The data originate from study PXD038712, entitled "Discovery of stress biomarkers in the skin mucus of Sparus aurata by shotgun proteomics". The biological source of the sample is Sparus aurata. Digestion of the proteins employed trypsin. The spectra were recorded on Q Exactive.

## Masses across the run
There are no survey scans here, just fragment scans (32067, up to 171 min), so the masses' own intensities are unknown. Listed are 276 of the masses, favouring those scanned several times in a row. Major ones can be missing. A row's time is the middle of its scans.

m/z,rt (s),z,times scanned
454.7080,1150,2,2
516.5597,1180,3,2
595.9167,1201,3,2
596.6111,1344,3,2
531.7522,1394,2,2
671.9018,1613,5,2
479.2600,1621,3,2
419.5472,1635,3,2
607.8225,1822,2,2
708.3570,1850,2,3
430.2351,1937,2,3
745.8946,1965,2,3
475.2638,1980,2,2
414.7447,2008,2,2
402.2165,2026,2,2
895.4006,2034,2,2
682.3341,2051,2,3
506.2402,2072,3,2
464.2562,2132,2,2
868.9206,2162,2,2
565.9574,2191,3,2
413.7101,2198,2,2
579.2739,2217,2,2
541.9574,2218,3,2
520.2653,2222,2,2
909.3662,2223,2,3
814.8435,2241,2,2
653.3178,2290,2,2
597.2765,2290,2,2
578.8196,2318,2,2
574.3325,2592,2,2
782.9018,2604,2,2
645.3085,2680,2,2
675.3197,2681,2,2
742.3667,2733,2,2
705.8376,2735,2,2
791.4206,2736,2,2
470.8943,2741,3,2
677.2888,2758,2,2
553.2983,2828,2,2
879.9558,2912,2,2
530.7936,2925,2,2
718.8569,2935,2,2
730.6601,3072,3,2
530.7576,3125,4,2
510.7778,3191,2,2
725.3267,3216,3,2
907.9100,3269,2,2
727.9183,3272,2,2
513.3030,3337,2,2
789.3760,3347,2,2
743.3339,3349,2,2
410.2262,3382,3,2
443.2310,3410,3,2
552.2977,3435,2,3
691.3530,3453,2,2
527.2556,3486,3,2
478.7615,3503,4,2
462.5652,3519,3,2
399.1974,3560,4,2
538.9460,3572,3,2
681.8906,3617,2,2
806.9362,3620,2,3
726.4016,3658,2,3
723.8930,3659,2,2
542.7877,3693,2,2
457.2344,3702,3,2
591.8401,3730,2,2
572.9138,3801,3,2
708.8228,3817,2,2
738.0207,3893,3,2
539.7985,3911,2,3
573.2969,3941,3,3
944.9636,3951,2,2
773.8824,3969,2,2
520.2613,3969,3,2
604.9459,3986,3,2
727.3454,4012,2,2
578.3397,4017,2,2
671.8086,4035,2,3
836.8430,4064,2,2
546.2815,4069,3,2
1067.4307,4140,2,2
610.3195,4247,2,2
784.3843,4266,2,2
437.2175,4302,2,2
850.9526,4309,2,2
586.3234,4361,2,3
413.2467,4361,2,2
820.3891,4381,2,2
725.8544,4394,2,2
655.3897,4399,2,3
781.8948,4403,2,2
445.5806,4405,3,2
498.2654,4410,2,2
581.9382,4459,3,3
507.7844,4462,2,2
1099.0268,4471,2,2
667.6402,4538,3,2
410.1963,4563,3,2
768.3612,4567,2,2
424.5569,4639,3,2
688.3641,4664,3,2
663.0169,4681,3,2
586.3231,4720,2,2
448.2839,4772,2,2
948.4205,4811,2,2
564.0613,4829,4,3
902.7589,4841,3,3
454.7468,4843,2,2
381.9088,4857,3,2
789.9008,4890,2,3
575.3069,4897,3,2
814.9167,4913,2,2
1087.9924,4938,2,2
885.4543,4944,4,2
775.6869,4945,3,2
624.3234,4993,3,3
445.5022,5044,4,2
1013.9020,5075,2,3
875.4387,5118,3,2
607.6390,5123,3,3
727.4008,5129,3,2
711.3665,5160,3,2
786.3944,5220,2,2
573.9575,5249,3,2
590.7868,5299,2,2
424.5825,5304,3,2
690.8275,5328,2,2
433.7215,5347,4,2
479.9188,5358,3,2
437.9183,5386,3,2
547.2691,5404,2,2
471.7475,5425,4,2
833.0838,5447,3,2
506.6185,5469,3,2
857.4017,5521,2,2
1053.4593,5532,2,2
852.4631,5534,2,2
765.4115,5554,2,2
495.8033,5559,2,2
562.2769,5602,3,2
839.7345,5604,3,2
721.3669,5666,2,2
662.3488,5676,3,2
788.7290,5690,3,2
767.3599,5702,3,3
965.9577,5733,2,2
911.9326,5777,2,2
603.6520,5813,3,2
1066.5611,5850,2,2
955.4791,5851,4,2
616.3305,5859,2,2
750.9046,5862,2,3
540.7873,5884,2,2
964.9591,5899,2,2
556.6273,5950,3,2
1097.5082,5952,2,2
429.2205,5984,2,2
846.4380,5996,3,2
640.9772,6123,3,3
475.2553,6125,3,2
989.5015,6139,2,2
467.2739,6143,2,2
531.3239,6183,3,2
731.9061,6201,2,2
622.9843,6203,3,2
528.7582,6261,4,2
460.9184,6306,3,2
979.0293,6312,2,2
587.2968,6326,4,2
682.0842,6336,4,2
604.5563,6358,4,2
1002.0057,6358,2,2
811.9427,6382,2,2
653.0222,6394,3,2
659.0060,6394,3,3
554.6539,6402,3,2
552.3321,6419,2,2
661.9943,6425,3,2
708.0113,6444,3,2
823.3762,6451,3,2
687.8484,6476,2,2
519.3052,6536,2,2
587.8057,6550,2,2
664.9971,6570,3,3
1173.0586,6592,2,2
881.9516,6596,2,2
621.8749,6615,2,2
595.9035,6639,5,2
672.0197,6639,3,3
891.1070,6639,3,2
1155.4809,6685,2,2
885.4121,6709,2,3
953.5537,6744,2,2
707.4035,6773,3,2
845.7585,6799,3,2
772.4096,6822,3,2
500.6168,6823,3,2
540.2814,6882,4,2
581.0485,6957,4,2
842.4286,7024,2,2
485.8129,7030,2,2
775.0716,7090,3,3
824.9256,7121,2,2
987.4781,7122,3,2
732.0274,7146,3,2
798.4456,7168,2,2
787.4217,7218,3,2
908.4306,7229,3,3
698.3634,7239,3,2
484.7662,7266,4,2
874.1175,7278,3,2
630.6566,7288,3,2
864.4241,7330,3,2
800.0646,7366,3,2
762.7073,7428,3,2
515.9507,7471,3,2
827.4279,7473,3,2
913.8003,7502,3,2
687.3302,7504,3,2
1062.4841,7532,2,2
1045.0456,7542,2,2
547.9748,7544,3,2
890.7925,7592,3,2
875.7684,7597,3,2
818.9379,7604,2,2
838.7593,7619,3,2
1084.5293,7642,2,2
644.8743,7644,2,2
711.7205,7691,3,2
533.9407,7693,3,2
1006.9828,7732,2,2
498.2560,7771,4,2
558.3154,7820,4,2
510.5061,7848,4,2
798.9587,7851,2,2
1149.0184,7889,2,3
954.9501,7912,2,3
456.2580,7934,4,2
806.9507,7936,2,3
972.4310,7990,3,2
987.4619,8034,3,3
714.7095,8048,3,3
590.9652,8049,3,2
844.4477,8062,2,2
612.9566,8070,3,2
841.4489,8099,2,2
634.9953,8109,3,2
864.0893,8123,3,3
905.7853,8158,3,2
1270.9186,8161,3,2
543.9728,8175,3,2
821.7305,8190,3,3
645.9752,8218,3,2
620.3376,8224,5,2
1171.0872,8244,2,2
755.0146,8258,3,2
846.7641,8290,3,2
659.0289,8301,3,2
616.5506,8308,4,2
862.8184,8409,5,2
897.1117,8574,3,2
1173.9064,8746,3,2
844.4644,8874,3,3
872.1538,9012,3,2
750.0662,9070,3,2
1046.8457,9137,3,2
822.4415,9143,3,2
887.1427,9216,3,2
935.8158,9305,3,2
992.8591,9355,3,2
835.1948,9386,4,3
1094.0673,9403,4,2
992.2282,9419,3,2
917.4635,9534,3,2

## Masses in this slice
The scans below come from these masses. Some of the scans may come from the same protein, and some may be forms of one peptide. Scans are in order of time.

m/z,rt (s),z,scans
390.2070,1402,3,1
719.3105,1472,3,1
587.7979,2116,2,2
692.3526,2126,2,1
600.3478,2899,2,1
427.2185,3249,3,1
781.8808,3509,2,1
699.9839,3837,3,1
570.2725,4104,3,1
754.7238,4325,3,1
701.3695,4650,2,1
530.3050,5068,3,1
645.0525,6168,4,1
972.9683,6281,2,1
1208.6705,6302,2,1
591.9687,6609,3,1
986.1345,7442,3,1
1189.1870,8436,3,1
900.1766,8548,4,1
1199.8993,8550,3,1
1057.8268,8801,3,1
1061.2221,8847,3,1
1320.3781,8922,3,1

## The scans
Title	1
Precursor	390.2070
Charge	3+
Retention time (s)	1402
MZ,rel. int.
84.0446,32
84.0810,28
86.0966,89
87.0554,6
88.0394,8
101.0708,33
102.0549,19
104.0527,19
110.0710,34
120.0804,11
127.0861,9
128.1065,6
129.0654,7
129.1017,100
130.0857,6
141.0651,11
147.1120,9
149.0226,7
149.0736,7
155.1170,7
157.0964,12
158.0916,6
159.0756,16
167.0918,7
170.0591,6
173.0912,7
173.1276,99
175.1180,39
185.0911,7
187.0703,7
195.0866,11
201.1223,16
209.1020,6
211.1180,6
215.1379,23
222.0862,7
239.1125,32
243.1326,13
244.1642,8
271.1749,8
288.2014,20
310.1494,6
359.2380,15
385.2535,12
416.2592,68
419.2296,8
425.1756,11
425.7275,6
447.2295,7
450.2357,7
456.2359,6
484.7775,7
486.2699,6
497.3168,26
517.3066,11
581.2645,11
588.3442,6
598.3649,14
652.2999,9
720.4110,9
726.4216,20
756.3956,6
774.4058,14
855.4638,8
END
Peak labels:
175.1180	y1 +R
288.2014	y2 +L
359.2380	y3 +A
416.2592	y4 +G
517.3066	y5 +T
588.3442	y6 +A
774.4058	y8 +AD
456.2359	y9 2+ +H
157.0964	b2 +GV
581.2645	b6
652.2999	b7 +A
158.0916	y1-NH3
271.1749	y2-NH3
756.3956	y8-H2O
447.2295	y9-H2O 2+
129.1017	a2
101.0708	internal GA-CO
129.0654	internal GA
141.0651	internal TG-H2O
159.0756	internal TG
173.0912	internal AT
173.1276	internal VT-CO
187.0703	internal AD
201.1223	internal VT
209.1020	internal HA
211.1180	internal TH-CO
239.1125	internal TH
310.1494	internal THA
425.1756	internal THAD
86.0966	L/I immonium
88.0394	D immonium
110.0710	H immonium
Match: GVTHADATGALR
Certainty: firm, 99%
Competing matches: none

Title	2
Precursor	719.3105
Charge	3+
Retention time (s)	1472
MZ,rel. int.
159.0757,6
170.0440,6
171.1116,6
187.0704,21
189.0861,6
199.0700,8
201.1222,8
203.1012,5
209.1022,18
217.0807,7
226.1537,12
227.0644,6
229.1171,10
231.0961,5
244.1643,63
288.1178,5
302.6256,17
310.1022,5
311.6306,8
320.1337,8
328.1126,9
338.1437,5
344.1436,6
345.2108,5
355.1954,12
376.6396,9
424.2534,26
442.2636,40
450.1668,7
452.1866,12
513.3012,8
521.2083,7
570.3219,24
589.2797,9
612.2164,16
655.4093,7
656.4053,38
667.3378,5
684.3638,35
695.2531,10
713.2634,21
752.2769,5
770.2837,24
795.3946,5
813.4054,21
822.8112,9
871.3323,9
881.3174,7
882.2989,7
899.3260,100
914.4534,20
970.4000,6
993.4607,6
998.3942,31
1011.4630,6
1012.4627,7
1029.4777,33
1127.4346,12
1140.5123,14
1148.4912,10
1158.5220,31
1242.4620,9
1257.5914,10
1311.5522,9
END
Peak labels:
244.1643	y2 +PK
345.2108	y3 +T
442.2636	y4 +P
513.3012	y5 +A
570.3219	y6 +G
684.3638	y7 +N
813.4054	y8 +E
914.4534	y9 +T
1029.4777	y10 +D
1158.5220	y11 +E
1257.5914	y12 +V
209.1022	b2 +HA
338.1437	b3 +E
452.1866	b4 +N
612.2164	b5 +C(cam)
713.2634	b6 +T
770.2837	b7 +G
899.3260	b8 +E
450.1668	b8 2+
998.3942	b9 +V
1127.4346	b10 +E
1242.4620	b11 +D
226.1537	y2-H2O
424.2534	y4-H2O
667.3378	y7-NH3
795.3946	y8-H2O
1011.4630	y10-H2O
1140.5123	y11-H2O
320.1337	b3-H2O
695.2531	b6-H2O
752.2769	b7-H2O
376.6396	b7-H2O 2+
881.3174	b8-H2O
882.2989	b8-NH3
871.3323	a8
970.4000	a9
159.0757	internal TG
187.0704	internal GE
189.0861	internal DT-CO
199.0700	internal DT-H2O
201.1222	internal EV-CO
203.1012	internal TE-CO
217.0807	internal DT
229.1171	internal EV
231.0961	internal TE
288.1178	internal TGE
344.1436	internal VED
1012.4627	y10-H2O isotope
Match: HAENC(cam)TGEVEDTENGAPTPK
Certainty: firm, 99%
Competing matches: none

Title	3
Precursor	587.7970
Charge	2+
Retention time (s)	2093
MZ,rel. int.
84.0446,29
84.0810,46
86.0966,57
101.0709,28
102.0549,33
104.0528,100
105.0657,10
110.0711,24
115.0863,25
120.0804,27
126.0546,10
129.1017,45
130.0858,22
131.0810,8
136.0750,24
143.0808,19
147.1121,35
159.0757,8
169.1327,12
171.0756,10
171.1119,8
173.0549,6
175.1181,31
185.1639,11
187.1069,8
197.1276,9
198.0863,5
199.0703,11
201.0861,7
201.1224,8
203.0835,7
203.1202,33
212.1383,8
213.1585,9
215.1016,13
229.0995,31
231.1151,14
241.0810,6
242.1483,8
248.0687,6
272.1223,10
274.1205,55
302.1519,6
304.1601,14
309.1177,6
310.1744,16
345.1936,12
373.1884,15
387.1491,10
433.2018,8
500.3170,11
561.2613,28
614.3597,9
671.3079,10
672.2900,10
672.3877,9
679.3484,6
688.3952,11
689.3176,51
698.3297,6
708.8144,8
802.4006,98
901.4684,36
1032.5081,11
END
Peak labels:
175.1181	y1 +R
304.1601	y2 +E
433.2018	y3 +E
561.2613	y4 +Q
689.3176	y5 +Q
802.4006	y6 +L
901.4684	y7 +V
1032.5081	y8 +M
143.0808	b2 +AA
274.1205	b3 +M
373.1884	b4 +V
671.3079	y5-H2O
672.2900	y5-NH3
115.0863	a2
345.1936	a4
185.1639	internal VL-CO
203.0835	internal AM
203.1202	internal MV-CO
213.1585	internal VL
231.1151	internal MV
242.1483	internal LQ
302.1519	internal AMV
387.1491	internal QEE
84.0446	E-H2O immonium
86.0966	L/I immonium
101.0709	Q immonium
102.0549	E immonium
104.0528	M immonium
Match: AAMVLQQEER
Certainty: firm, 99%
Competing matches: none

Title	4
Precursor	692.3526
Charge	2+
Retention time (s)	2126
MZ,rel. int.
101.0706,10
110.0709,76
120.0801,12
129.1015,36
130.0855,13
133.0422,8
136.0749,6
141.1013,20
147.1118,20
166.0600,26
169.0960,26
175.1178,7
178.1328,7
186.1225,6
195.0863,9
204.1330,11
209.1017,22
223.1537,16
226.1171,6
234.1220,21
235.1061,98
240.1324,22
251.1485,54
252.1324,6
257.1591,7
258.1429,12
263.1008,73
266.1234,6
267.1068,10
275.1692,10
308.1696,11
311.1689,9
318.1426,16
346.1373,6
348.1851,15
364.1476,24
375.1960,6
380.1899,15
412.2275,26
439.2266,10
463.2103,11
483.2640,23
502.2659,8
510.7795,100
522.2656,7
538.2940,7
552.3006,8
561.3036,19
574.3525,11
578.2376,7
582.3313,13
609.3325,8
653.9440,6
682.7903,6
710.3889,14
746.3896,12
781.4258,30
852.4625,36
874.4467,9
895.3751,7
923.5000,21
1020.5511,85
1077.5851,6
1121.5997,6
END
Peak labels:
147.1118	y1 +K
275.1692	y2 +Q
412.2275	y3 +H
483.2640	y4 +A
582.3313	y5 +V
710.3889	y6 +Q
781.4258	y7 +A
852.4625	y8 +A
923.5000	y9 +A
1020.5511	y10 +P
510.7795	y10 2+
1121.5997	y11 +T
561.3036	y11 2+
263.1008	b2 +DF
364.1476	b3 +T
129.1015	y1-H2O
130.0855	y1-NH3
257.1591	y2-H2O
258.1429	y2-NH3
502.2659	y10-NH3 2+
552.3006	y11-H2O 2+
346.1373	b3-H2O
235.1061	a2
141.1013	internal PA-CO
169.0960	internal PA
209.1017	internal AH
240.1324	internal PAA
266.1234	internal HQ
308.1696	internal VAH
311.1689	internal PAAA
439.2266	internal PAAAQ
538.2940	internal PAAAQV
101.0706	Q immonium
110.0709	H immonium
120.0801	F immonium
Match: DFTPAAAQVAHQK
Certainty: firm, 99%
Competing matches: none

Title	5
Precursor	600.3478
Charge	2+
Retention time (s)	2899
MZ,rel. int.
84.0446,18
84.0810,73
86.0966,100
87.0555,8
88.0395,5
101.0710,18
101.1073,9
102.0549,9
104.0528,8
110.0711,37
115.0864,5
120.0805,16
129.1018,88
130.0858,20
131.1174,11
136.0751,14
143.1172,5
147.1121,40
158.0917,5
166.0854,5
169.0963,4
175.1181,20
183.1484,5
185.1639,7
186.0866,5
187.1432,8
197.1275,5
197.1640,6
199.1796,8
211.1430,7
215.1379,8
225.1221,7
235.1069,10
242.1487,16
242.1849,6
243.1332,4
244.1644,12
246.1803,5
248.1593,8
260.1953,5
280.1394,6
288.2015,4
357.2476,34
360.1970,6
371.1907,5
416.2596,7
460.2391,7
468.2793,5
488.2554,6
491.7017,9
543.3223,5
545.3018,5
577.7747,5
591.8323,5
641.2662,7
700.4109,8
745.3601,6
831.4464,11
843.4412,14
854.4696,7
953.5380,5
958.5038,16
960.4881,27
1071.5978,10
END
Peak labels:
147.1121	y1 +K
260.1953	y2 +L
357.2476	y3 +P
958.5038	y8
242.1849	b2 +KL
843.4412	b7
129.1018	y1-H2O
130.0858	y1-NH3
468.2793	y4-H2O
101.1073	a1
591.8323	p-NH3 2+
84.0446	E-H2O immonium
84.0810	K-NH3 immonium
86.0966	L/I immonium
102.0549	E immonium
Match: KLEETLEPLK
Certainty: firm, 99%
Competing matches: none
Probably mixed in: LQEMVLQGQR (2+, m/z 601.32): y1 175.1181, b2 242.1487, y3 360.1970, b3 371.1907, y4 488.2554, y6 700.4109, y7 831.4464, y8 960.4881

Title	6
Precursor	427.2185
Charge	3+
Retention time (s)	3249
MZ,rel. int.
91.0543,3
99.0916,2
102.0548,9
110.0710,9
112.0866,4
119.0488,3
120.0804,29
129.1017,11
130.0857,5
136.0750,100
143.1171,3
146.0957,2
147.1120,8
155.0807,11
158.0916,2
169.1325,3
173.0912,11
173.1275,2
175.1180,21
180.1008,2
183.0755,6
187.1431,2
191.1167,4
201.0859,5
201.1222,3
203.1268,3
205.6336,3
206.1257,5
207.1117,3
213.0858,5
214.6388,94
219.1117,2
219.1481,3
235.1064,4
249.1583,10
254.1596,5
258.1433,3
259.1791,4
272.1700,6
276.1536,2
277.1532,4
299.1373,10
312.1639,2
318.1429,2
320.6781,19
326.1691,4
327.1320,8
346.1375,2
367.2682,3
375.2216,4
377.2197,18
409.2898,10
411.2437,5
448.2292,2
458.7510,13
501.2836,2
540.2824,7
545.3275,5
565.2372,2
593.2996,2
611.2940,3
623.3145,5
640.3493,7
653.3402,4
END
Peak labels:
175.1180	y1 +R
214.6388	y3 2+ +PR
640.3493	y5 +PD
320.6781	y5 2+
377.2197	y6 2+ +L
458.7510	y7 2+ +Y
540.2824	y8 2+ +Y
201.0859	b2 +EA
158.0916	y1-NH3
411.2437	y3-NH3
206.1257	y3-NH3 2+
312.1639	y5-NH3 2+
183.0755	b2-H2O
346.1375	b3-H2O
102.0548	a1
173.0912	a2
207.1117	internal AY-CO
213.0858	internal PD
235.1064	internal AY
249.1583	internal YL-CO
254.1596	internal PR
277.1532	internal YL
299.1373	internal YY-CO
326.1691	internal LPD
327.1320	internal YY
112.0866	R-NH3 immonium
136.0750	Y immonium
Match: EAYYLPDPRR
Certainty: firm, 99%
Competing matches: none

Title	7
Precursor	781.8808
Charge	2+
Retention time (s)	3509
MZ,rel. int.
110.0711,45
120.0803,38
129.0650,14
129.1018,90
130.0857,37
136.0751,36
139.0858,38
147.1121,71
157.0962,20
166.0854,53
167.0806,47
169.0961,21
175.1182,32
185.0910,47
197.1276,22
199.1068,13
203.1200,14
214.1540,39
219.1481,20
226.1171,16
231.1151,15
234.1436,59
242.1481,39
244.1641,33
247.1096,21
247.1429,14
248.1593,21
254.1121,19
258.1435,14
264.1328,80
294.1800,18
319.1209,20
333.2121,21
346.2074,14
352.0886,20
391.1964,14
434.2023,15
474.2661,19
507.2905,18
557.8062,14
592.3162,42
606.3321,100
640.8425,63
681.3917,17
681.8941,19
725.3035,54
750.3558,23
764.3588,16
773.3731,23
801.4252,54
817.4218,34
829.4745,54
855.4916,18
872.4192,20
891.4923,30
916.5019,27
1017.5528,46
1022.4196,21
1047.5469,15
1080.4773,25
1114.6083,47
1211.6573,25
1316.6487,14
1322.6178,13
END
Peak labels:
147.1121	y1 +K
346.2074	y3 +AQ
474.2661	y4 +Q
801.4252	y7 +PMV
1316.6487	y12
247.1096	b2 +VM(ox)
129.1018	y1-H2O
130.0857	y1-NH3
258.1435	y2-NH3
773.3731	p-NH3 2+
Match: VM(ox)ATDEVPMVQAQK
Certainty: fair, 75%
Competing matches: another sequence or form - speculative, 25%

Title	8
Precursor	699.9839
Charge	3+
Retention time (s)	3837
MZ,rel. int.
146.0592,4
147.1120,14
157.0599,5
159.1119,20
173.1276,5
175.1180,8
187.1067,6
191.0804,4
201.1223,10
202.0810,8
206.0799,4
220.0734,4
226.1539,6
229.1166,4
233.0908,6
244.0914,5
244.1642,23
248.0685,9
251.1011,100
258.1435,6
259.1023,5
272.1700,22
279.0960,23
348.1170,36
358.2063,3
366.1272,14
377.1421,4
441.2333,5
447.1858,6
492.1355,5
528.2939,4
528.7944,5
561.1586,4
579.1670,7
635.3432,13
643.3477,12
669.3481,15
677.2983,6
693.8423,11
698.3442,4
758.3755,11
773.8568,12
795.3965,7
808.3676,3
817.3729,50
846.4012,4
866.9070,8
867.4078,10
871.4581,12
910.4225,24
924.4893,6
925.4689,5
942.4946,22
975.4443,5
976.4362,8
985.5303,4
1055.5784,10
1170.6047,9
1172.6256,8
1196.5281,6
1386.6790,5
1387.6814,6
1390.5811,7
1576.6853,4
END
Peak labels:
147.1120	y1 +K
244.1642	y2 +P
358.2063	y3 +N
643.3477	y5 +RE
758.3755	y6 +D
871.4581	y7 +I
942.4946	y8 +A
1055.5784	y9 +I
528.2939	y9 2+
1170.6047	y10 +D
1386.6790	y12 +SE
693.8423	y12 2+
773.8568	y13 2+ +C(cam)
817.3729	y14 2+ +S
866.9070	y15 2+ +V
910.4225	y16 2+ +S
279.0960	b2 +DY
366.1272	b3 +S
226.1539	y2-H2O
924.4893	y8-H2O
925.4689	y8-NH3
808.3676	y14-H2O 2+
348.1170	b3-H2O
447.1858	b4-H2O
251.1011	a2
159.1119	internal SV-CO
187.1067	internal SV
201.1223	internal DI-CO
220.0734	internal SC(cam)-CO
229.1166	internal DI
244.0914	internal EN
248.0685	internal SC(cam)
492.1355	internal C(cam)SED
528.7944	y9 2+ isotope
867.4078	y15 2+ isotope
1387.6814	y12 isotope
Match: DYSVSC(cam)SEDIAIDRENPK
Certainty: firm, 99%
Competing matches: none

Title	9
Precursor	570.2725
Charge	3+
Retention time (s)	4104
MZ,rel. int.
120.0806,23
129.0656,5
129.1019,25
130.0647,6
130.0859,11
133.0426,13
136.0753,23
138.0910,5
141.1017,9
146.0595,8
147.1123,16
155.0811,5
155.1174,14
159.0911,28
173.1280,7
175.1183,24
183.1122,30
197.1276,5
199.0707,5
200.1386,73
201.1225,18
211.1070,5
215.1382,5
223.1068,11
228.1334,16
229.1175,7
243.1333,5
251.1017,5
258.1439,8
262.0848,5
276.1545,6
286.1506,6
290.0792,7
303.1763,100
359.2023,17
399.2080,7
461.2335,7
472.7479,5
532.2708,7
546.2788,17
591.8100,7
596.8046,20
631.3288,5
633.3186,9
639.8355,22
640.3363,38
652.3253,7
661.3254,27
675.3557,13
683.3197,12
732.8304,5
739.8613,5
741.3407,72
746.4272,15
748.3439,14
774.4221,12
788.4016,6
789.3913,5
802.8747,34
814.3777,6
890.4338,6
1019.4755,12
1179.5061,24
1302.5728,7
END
Peak labels:
175.1183	y1 +R
303.1763	y2 +Q
472.7479	y7 2+
546.2788	y8 2+ +F
596.8046	y9 2+ +T
661.3254	y10 2+ +E
741.3407	y11 2+ +C(cam)
228.1334	b2 +NL
286.1506	y2-NH3
814.3777	y6-NH3
652.3253	y10-H2O 2+
732.8304	y11-NH3 2+
211.1070	b2-NH3
200.1386	a2
262.0848	internal C(cam)E-CO
290.0792	internal C(cam)E
120.0806	F immonium
133.0426	C(cam) immonium
Match: NLC(cam)ETFLQERDQR
Certainty: firm, 99%
Competing matches: none

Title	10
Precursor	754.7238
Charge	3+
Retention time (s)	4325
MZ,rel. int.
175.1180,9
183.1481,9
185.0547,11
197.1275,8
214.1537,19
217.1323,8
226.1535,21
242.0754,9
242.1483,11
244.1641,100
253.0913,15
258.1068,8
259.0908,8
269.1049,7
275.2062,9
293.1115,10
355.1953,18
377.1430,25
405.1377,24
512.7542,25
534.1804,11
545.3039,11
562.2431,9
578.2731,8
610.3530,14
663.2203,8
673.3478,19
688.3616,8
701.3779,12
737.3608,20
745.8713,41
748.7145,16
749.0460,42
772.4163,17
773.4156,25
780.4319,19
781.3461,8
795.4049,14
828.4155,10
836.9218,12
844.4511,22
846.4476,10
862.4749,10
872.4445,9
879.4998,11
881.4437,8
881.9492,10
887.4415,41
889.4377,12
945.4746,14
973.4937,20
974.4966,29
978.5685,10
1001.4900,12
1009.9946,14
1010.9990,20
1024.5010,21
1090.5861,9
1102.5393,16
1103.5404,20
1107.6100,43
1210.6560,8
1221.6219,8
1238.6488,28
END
Peak labels:
244.1641	y2 +PK
673.3478	y6
772.4163	y7 +V
887.4415	y8 +D
1024.5010	y9 +H
512.7542	y9 2+
578.2731	y10 2+ +M
1010.9990	y18 2+
242.1483	b2 +QL
780.4319	b7
879.4998	b8 +V
978.5685	b9 +V
1107.6100	b10 +E
1238.6488	b11 +M
688.3616	b12 2+ +H
745.8713	b13 2+ +D
795.4049	b14 2+ +V
881.4437	b16 2+ +TA
945.4746	b17 2+ +Q
1009.9946	b18 2+ +E
226.1535	y2-H2O
355.1953	y3-H2O
862.4749	b8-NH3
1090.5861	b10-NH3
545.3039	b10-H2O 2+
1221.6219	b11-NH3
737.3608	b13-NH3 2+
836.9218	b15-H2O 2+
872.4445	b16-H2O 2+
1001.4900	b18-NH3 2+
214.1537	a2
1210.6560	a11
748.7145	p-H2O 3+
749.0460	p-NH3 3+
253.0913	internal HD
258.1068	internal QE
269.1049	internal MH
881.9492	b16 2+ isotope
Match: QLVARPDVVEMHDVTAQEPK
Certainty: firm, 99%
Competing matches: none

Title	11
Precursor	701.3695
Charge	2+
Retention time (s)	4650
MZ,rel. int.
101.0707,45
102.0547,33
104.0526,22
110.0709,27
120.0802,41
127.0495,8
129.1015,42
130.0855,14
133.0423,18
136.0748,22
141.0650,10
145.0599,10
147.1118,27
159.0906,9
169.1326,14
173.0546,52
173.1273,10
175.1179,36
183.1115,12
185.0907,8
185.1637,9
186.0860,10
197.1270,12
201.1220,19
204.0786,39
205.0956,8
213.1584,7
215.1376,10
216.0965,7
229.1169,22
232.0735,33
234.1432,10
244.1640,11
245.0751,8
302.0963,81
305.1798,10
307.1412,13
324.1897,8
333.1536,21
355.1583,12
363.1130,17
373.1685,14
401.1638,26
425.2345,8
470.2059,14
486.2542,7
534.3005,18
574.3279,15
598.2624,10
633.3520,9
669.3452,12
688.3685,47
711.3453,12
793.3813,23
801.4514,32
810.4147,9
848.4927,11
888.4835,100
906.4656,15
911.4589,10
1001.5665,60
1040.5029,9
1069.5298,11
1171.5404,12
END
Peak labels:
175.1179	y1 +R
574.3279	y5
688.3685	y6 +N
801.4514	y7 +I
888.4835	y8 +S
1001.5665	y9 +L
173.0546	b2 +GD
302.0963	b3 +E
401.1638	b4 +V
145.0599	a2
373.1685	a4
101.0707	Q immonium
102.0547	E immonium
Match: GDEVLSINGQTLR
Certainty: firm, 99%
Competing matches: none

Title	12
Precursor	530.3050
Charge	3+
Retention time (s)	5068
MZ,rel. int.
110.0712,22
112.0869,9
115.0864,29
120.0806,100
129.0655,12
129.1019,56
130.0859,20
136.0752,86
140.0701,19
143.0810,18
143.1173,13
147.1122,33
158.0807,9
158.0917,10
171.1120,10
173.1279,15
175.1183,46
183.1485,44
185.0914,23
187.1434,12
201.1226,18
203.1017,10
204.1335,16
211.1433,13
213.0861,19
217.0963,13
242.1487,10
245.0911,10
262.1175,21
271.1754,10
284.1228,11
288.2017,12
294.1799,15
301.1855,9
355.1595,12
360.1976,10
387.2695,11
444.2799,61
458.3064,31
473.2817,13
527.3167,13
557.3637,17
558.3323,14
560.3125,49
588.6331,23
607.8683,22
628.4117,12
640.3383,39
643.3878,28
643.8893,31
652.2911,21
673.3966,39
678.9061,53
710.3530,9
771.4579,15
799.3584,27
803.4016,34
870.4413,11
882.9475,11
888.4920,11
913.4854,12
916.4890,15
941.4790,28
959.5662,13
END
Peak labels:
147.1122	y1 +K
444.2799	y4 +PSI
557.3637	y5 +I
771.4579	y7 +DV
527.3167	b5
129.1019	y1-H2O
130.0859	y1-NH3
136.0752	Y immonium
Match: IKGEVYQDVIPSIK
Certainty: good, 90%
Competing matches: none

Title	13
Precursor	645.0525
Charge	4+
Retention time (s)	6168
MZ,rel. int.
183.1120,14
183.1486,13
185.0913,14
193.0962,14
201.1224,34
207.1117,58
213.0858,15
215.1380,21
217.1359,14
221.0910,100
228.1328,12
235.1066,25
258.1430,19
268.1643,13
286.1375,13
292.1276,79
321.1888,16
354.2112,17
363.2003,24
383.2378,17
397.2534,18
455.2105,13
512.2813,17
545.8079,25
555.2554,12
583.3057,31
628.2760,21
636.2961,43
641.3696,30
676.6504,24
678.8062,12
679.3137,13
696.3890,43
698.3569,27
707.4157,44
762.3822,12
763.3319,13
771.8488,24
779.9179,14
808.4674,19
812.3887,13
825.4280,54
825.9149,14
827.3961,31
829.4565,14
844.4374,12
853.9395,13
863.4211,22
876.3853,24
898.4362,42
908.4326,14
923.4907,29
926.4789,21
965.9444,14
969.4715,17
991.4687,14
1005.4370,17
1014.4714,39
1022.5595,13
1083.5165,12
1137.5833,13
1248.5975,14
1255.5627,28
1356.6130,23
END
Peak labels:
863.4211	y7
1248.5975	y10 +HTF
908.4326	y15 2+
965.9444	y16 2+ +D
1014.4714	y17 2+ +P
676.6504	y17 3+
201.1224	b2 +LS
258.1430	y2-H2O
183.1120	b2-H2O
Match: LSFSDPDTDTHIHTFTHTFTEK
Certainty: good, 90%
Competing matches: none
Probably mixed in: KPEIDIETPAVNMDVDTPNIHVK (4+, m/z 644.58): y3 383.2378, b5 583.3057, b6 696.3890, y6 707.4157, y7 808.4674, b7 825.4280, y8 923.4907, b8 926.4789, y9 1022.5595, y10 1137.5833

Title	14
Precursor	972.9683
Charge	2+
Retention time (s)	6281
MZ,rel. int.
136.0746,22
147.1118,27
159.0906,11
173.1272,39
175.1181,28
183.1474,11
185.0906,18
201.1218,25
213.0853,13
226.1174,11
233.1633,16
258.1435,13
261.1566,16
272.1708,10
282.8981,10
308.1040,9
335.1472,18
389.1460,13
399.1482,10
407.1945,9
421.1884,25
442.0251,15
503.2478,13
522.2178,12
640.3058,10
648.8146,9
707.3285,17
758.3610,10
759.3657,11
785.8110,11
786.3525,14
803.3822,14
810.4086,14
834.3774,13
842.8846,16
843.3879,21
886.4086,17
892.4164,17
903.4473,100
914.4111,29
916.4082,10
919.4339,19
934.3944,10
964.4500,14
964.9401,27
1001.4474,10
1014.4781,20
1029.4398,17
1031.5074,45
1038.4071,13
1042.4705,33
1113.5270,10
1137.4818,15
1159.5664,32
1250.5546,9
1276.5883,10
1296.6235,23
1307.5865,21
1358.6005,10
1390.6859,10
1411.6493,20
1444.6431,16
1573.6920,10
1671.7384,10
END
Peak labels:
175.1181	y1 +R
335.1472	y2 +C(cam)
707.3285	y5 +C(cam)LV
903.4473	y7 +PV
1031.5074	y8 +Q
1159.5664	y9 +Q
1296.6235	y10 +H
648.8146	y10 2+
1411.6493	y11 +D
842.8846	y13 2+ +C(cam)L
261.1566	b2 +LF
421.1884	b3 +C(cam)
786.3525	b6 +LDH
914.4111	b7 +Q
1042.4705	b8 +Q
1014.4781	y8-NH3
640.3058	y10-NH3 2+
834.3774	y13-NH3 2+
233.1633	a2
758.3610	a6
964.4500	p-NH3 2+
226.1174	internal QP
308.1040	internal FC(cam)
389.1460	internal C(cam)LD
843.3879	y13 2+ isotope
Match: LFC(cam)LDHQQPVC(cam)LVC(cam)R
Certainty: tentative, 50%
Competing matches: LFC(cam)LDHQQPVC(cam)VIC(cam)R - tentative, 45%
Another sequence also explains some of the peaks.

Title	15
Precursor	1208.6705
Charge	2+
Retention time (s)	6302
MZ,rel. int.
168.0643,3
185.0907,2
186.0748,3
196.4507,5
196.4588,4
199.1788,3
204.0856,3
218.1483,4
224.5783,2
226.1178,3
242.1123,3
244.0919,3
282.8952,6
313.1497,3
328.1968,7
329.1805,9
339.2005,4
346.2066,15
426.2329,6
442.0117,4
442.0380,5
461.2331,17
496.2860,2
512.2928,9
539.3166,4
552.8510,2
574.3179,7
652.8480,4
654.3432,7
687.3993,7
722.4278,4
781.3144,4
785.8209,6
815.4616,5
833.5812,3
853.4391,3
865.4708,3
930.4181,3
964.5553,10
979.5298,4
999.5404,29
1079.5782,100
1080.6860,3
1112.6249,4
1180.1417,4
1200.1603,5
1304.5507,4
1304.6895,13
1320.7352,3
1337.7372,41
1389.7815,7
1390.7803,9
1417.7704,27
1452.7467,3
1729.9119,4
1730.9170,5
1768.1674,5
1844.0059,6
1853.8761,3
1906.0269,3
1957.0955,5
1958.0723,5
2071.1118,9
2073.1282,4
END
Peak labels:
218.1483	y2 +AK
346.2066	y3 +Q
461.2331	y4 +D
574.3179	y5 +I
687.3993	y6 +L
815.4616	y8 +GA
999.5404	y10 +PS
1112.6249	y11 +L
1337.7372	y13 +PQ
512.2928	b4
722.4278	b6 +PL
964.5553	b8 +LE
1079.5782	b9 +D
1304.6895	b11 +PQ
652.8480	b11 2+
1417.7704	b12 +L
1729.9119	b16
2071.1118	b19 +LID
329.1805	y3-NH3
328.1968	a3
1389.7815	a12
185.0907	internal PS
226.1178	internal PQ
242.1123	internal PSG
244.0919	internal DQ
313.1497	internal PSGA
339.2005	internal PQL
426.2329	internal QLPS
539.3166	internal PSGALI
1390.7803	a12 isotope
1730.9170	b16 isotope
Match: VQQRPLLEDPQLPSGALIDQAK
Certainty: good, 90%
Competing matches: none

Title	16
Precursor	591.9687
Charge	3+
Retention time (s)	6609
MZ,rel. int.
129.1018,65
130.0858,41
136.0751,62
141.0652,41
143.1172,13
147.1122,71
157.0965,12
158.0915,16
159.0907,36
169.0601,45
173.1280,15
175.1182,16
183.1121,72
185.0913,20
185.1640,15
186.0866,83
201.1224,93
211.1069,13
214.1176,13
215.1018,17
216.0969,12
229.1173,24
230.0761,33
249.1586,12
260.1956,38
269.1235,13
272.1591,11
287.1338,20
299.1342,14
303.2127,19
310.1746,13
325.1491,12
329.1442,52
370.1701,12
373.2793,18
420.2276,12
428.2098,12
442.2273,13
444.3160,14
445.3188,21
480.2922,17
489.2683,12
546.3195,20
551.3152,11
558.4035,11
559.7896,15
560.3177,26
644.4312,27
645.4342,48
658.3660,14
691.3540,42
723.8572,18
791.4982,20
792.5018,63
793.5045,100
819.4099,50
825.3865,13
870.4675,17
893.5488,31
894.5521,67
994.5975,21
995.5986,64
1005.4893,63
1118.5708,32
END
Peak labels:
147.1122	y1 +K
303.2127	y2 +R
560.3177	y5 +AAD
691.3540	y6 +M
819.4099	y7 +Q
1005.4893	y8 +W
1118.5708	y9 +L
559.7896	y9 2+
723.8572	y12 2+ +DNV
229.1173	b2 +EV
129.1018	y1-H2O
130.0858	y1-NH3
211.1069	b2-H2O
310.1746	b3-H2O
201.1224	a2
329.1442	internal VDN
428.2098	internal VVDN
442.2273	internal DNVL
159.0907	W immonium
Match: EVVDNVLWQMAADRK
Certainty: firm, 99%
Competing matches: none

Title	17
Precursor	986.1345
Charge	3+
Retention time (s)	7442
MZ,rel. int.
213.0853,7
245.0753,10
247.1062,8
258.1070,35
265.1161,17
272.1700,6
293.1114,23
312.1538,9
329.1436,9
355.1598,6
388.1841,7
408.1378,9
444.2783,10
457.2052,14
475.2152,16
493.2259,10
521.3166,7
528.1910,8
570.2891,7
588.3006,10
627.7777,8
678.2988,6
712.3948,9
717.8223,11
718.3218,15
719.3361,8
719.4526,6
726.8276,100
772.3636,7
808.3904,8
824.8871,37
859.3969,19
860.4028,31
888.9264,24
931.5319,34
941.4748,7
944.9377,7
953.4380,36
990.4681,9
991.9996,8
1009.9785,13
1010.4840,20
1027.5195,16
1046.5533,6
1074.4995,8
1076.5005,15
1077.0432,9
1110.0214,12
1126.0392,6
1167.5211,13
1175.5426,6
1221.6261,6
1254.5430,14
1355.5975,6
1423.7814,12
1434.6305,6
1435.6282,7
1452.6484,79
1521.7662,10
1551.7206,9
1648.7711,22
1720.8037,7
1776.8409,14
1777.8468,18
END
Peak labels:
272.1700	y2 +PR
772.3636	y8
859.3969	y9 +S
1167.5211	y13
1254.5430	y14 +S
627.7777	y14 2+
1355.5975	y15 +T
678.2988	y15 2+
1452.6484	y16 +P
726.8276	y16 2+
1551.7206	y17 +V
1648.7711	y18 +P
824.8871	y18 2+
860.4028	y19 2+ +A
953.4380	y21 2+ +GE
1009.9785	y22 2+ +L
1074.4995	y23 2+ +E
1110.0214	y24 2+ +A
1175.5426	y25 2+ +M
293.1114	b2 +EY
493.2259	b4 +LS
808.3904	b7 +LMA
1434.6305	y16-H2O
1435.6282	y16-NH3
717.8223	y16-H2O 2+
388.1841	b3-H2O
475.2152	b4-H2O
588.3006	b5-H2O
719.3361	b6-H2O
265.1161	a2
355.1598	internal GEAP
718.3218	y16-H2O 2+ isotope
1010.4840	y22 2+ isotope
Match: EYLSLMAELGEAPVPTSGGGHSSNQGGGPR selected as M+1
Certainty: good, 90%
Competing matches: none
Probably mixed in: DAAAEYDELAEPQDFQDDPDVVAFRK (3+, m/z 985.45): b3 258.1070, b4 329.1436, y4 521.3166, y6 719.4526, y8 931.5319, y9 1046.5533, y15 1776.8409

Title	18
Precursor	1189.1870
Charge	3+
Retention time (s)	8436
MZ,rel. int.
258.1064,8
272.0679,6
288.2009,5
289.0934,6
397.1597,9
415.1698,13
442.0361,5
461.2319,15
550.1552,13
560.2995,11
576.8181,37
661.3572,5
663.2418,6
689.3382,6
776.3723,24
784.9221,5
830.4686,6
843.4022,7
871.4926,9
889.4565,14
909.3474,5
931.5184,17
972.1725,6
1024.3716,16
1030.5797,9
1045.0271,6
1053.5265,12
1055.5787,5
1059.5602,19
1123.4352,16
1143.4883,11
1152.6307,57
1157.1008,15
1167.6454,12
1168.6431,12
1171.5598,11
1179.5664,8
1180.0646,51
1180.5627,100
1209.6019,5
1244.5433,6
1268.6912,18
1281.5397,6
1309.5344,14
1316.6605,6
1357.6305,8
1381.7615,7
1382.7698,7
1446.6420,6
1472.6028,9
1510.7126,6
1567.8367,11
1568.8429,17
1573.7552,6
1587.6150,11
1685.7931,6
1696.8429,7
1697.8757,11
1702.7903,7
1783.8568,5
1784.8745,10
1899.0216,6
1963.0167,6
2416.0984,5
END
Peak labels:
461.2319	y4
560.2995	y5 +V
689.3382	y6 +E
776.3723	y7 +S
889.4565	y8 +L
1059.5602	y10 +GL
1316.6605	y12 +QE
1573.7552	y14 +EQ
1702.7903	y15 +E
909.3474	b8
1024.3716	b9 +D
1123.4352	b10 +V
1309.5344	b12 +SV
1472.6028	b13 +Y
1587.6150	b14 +D
1685.7931	y15-NH3
1281.5397	a12
Match: YGDGNRDMDVSVYDFEEEQQEGLLSEVNAEK
Certainty: firm, 99%
Competing matches: none

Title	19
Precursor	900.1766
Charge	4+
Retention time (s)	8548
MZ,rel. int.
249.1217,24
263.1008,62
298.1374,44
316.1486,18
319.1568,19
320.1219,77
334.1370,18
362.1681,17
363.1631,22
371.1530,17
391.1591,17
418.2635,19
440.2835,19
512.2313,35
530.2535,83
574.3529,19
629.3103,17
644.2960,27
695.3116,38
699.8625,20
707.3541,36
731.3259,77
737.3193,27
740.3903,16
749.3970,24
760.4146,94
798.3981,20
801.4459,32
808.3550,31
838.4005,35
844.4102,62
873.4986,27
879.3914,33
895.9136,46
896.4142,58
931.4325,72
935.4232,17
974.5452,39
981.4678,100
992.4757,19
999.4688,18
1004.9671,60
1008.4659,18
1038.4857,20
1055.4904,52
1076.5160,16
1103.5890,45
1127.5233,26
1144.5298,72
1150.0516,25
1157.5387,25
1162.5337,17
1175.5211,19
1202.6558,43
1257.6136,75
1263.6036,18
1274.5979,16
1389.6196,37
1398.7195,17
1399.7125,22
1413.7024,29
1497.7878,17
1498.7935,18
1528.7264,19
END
Peak labels:
319.1568	y3 +GDK
530.2535	y5 +PN
644.2960	y6 +N
731.3259	y7 +S
844.4102	y8 +I
981.4678	y9 +H
1144.5298	y10 +Y
1257.6136	y11 +L
629.3103	y11 2+
1413.7024	y13 +GV
707.3541	y13 2+
1528.7264	y14 +D
838.4005	y15 2+ +F
895.9136	y16 2+ +D
931.4325	y17 2+ +A
1004.9671	y18 2+ +F
1055.4904	y19 2+ +T
1162.5337	y21 2+ +DV
263.1008	b2 +FD
320.1219	b3 +G
391.1591	b4 +A
1175.5211	b12
1274.5979	b13 +V
1389.6196	b14 +D
695.3116	b14 2+
363.1631	a4
249.1217	internal TF
298.1374	internal PEA
316.1486	internal DVT
334.1370	internal FAD
512.2313	internal PEAVD
896.4142	y16 2+ isotope
Match: FDGASNGTKPEAVDVTFADFDGVLYHISNPNGDK
Certainty: firm, 99%
Competing matches: none

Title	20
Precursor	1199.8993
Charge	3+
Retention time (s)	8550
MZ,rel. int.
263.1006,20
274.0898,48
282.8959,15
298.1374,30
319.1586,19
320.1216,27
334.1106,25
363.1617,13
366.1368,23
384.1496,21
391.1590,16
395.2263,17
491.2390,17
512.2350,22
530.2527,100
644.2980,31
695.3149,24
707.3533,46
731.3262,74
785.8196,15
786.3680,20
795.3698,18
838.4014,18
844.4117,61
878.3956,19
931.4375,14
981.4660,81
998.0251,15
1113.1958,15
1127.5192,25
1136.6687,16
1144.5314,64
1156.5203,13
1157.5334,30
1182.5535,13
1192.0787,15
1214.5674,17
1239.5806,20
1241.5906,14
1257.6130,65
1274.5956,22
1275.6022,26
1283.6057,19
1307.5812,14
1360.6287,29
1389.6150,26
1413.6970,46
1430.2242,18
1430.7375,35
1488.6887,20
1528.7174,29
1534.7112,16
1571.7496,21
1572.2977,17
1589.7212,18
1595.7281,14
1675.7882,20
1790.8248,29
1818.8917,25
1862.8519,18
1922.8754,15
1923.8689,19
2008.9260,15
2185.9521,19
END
Same neutral mass as scan 19, at another charge and at about the same time. The peaks in common include scan 19's y9, y10, y11, y13, y13 2+, y14, y15 2+ and y17 2+.
Peak labels:
319.1586	y3 +GDK
530.2527	y5 +PN
644.2980	y6 +N
731.3262	y7 +S
844.4117	y8 +I
981.4660	y9 +H
491.2390	y9 2+
1144.5314	y10 +Y
1257.6130	y11 +L
1413.6970	y13 +GV
707.3533	y13 2+
1528.7174	y14 +D
1675.7882	y15 +F
838.4014	y15 2+
1790.8248	y16 +D
931.4375	y17 2+ +A
2008.9260	y18 +F
1360.6287	y25 2+
263.1006	b2 +FD
320.1216	b3 +G
391.1590	b4 +A
878.3956	b9
1274.5956	b13
1389.6150	b14 +D
695.3149	b14 2+
1488.6887	b15 +V
1589.7212	b16 +T
795.3698	b16 2+
1922.8754	b19 +FAD
1534.7112	b29 2+
1595.7281	y30-NH3 2+
786.3680	b16-H2O 2+
363.1617	a4
298.1374	internal PEA
384.1496	internal PNGD
512.2350	internal PEAVD
1275.6022	b13 isotope
1923.8689	b19 isotope
Match: FDGASNGTKPEAVDVTFADFDGVLYHISNPNGDK
Certainty: firm, 99%
Competing matches: none

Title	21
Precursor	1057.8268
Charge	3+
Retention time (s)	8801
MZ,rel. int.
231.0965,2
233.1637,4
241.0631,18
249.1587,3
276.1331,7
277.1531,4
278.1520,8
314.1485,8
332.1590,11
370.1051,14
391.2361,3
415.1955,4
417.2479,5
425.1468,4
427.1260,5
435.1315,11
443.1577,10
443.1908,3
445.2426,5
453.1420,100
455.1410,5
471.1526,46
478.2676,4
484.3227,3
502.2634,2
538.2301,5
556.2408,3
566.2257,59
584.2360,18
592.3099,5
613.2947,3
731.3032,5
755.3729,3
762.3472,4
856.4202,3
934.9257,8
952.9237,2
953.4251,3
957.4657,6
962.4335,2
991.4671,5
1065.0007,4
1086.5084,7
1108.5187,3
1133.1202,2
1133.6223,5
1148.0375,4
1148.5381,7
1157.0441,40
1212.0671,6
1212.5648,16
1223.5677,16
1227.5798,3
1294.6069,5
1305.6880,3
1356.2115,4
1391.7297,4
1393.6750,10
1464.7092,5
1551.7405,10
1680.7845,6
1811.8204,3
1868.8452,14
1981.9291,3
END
Peak labels: nothing assigned
Match: no confident match

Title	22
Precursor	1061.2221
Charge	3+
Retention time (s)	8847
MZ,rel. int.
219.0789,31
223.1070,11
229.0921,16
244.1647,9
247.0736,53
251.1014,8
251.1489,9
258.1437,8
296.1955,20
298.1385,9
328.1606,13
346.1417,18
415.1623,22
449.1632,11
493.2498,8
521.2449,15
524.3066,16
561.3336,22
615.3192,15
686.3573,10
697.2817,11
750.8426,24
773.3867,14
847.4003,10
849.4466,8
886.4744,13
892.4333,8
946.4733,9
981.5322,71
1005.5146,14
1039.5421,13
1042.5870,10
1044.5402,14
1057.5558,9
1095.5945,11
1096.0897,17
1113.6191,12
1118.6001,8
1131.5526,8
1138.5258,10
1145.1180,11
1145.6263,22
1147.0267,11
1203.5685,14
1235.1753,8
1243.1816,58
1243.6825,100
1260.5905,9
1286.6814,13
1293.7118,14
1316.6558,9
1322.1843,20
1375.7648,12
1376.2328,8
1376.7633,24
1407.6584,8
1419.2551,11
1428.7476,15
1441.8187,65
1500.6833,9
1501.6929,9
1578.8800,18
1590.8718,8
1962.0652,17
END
Peak labels:
561.3336	y5
892.4333	y8 +SED
1005.5146	y9 +L
1118.6001	y10 +I
1441.8187	y13 +PIL
1578.8800	y14 +H
1962.0652	y18
981.5322	y18 2+
1095.5945	y20 2+ +LD
1145.1180	y21 2+ +V
1243.1816	y23 2+ +PV
1293.7118	y24 2+ +T
247.0736	b2 +DM
346.1417	b3 +V
697.2817	b6 +SYT
415.1623	b4-H2O
219.0789	a2
223.1070	internal SY-CO
251.1014	internal SY
296.1955	internal PVV
521.2449	internal PNTAH
524.3066	internal PVVLD
1096.0897	y20 2+ isotope
1145.6263	y21 2+ isotope
1243.6825	y23 2+ isotope
Match: DMVSYTPVVLDPNTAHPILILSEDLSSVR
Certainty: tentative, 60%
Competing matches: DMVSYTPVVLDPNTAHPLLILSEDLSSVR - speculative, 25%
The I/L forms fit the peaks equally well.

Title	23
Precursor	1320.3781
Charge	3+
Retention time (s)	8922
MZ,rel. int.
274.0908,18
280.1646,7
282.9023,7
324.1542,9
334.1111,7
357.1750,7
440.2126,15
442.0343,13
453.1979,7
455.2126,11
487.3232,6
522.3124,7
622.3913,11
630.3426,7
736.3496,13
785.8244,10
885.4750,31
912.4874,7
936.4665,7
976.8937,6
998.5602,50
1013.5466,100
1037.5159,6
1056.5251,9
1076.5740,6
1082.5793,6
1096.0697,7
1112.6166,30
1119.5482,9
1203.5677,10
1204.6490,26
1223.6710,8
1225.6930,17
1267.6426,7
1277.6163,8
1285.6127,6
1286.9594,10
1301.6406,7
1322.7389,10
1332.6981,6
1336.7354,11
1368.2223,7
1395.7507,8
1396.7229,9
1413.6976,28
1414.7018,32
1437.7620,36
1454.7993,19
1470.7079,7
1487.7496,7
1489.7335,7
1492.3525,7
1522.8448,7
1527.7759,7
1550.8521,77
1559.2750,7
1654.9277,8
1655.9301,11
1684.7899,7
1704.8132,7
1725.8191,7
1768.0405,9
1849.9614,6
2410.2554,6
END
Peak labels:
1013.5466	y9
1112.6166	y10 +V
1225.6930	y11 +L
1454.7993	y13 +TQ
1654.9277	y15 +SL
1204.6490	y22 2+
1368.2223	y25 2+ +VDL
885.4750	b8
998.5602	b9 +L
1223.6710	b11 +PQ
1322.7389	b12 +V
1437.7620	b13 +D
1550.8521	b14 +L
1096.0697	b20 2+
1336.7354	y12-NH3
1522.8448	a14
324.1542	internal PPE
440.2126	internal PQVD
453.1979	internal PPEE
455.2126	internal PELD
1655.9301	y15 isotope
Match: SVVSQRLDLPQVDLPPEETSLSLTQLVPELDLLGEK selected as M+1
Certainty: good, 90%
Competing matches: none

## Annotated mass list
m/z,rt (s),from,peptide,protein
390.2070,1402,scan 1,GVTHADATGALR,IL16
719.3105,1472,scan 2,HAENC(cam)TGEVEDTENGAPTPK,a variant or close relative of CTCF
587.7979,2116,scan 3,AAMVLQQEER,SF3B2
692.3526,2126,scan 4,DFTPAAAQVAHQK,DAP
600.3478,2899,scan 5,KLEETLEPLK,"a variant or close relative of Nuclear factor 7, brain-like (A0A671U8U3)"
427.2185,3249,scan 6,EAYYLPDPRR,GALK2
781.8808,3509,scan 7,VM(ox)ATDEVPMVQAQK (uncertain),"FLNB, if the peptide is right"
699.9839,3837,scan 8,DYSVSC(cam)SEDIAIDRENPK,GALK2
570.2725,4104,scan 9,NLC(cam)ETFLQERDQR,"Nuclear factor 7, brain-like (A0A671U8U3)"
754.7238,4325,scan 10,QLVARPDVVEMHDVTAQEPK,SF3B2
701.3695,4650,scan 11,GDEVLSINGQTLR,IL16
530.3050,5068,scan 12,IKGEVYQDVIPSIK,ENOPH1
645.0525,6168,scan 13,LSFSDPDTDTHIHTFTHTFTEK,"a variant or close relative of Nuclear factor 7, brain-like (A0A671U8U3)"
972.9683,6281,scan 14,LFC(cam)LDHQQPVC(cam)LVC(cam)R (uncertain),"Nuclear factor 7, brain-like (A0A671U8U3), if the peptide is right"
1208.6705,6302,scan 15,VQQRPLLEDPQLPSGALIDQAK,"Nuclear factor 7, brain-like (A0A671U8U3)"
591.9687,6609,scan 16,EVVDNVLWQMAADRK,ENOPH1
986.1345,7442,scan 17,EYLSLMAELGEAPVPTSGGGHSSNQGGGPR selected as M+1,SF1
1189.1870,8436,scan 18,YGDGNRDMDVSVYDFEEEQQEGLLSEVNAEK,CTCF
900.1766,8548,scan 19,FDGASNGTKPEAVDVTFADFDGVLYHISNPNGDK,ARPC2
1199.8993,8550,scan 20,FDGASNGTKPEAVDVTFADFDGVLYHISNPNGDK,ARPC2
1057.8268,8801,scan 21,unassigned,-
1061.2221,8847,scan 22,DMVSYTPVVLDPNTAHPILILSEDLSSVR (I or L uncertain),"a variant or close relative of Nuclear factor 7, brain-like (A0A671U8U3)"
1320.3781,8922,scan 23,SVVSQRLDLPQVDLPPEETSLSLTQLVPELDLLGEK selected as M+1,RAD21

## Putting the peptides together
- Scans 1 and 11: 2 peptides of Interleukin 16 (IL16, A0A671TQB0). These scans cover residues 1434-1458 of its 1590 residues.
- Scans 2 and 18: 2 peptides of Transcriptional repressor CTCF (CTCF, A0A671YNQ7) or of its close relatives.
- Scans 3 and 10: 2 peptides of Splicing factor 3b, subunit 2 (SF3B2, A0A671VAC5). These scans cover residues 140-149 and 453-472 of its 883 residues.
- Scans 5, 9, 13, 15 and 22: 5 peptides of Nuclear factor 7, brain-like (LOC115586062, A0A671U8U3) or of its close relatives. Scan 14 may belong here too.
- Scans 6 and 8: 2 peptides of N-acetylgalactosamine kinase (GALK2, A0A671VW61). These scans cover residues 94-111 and 431-440 of its 463 residues.
- Scans 12 and 16: 2 peptides of Enolase-phosphatase E1 (ENOPH1, A0A671WKJ3). These scans cover residues 92-106 and 127-140 of its 261 residues.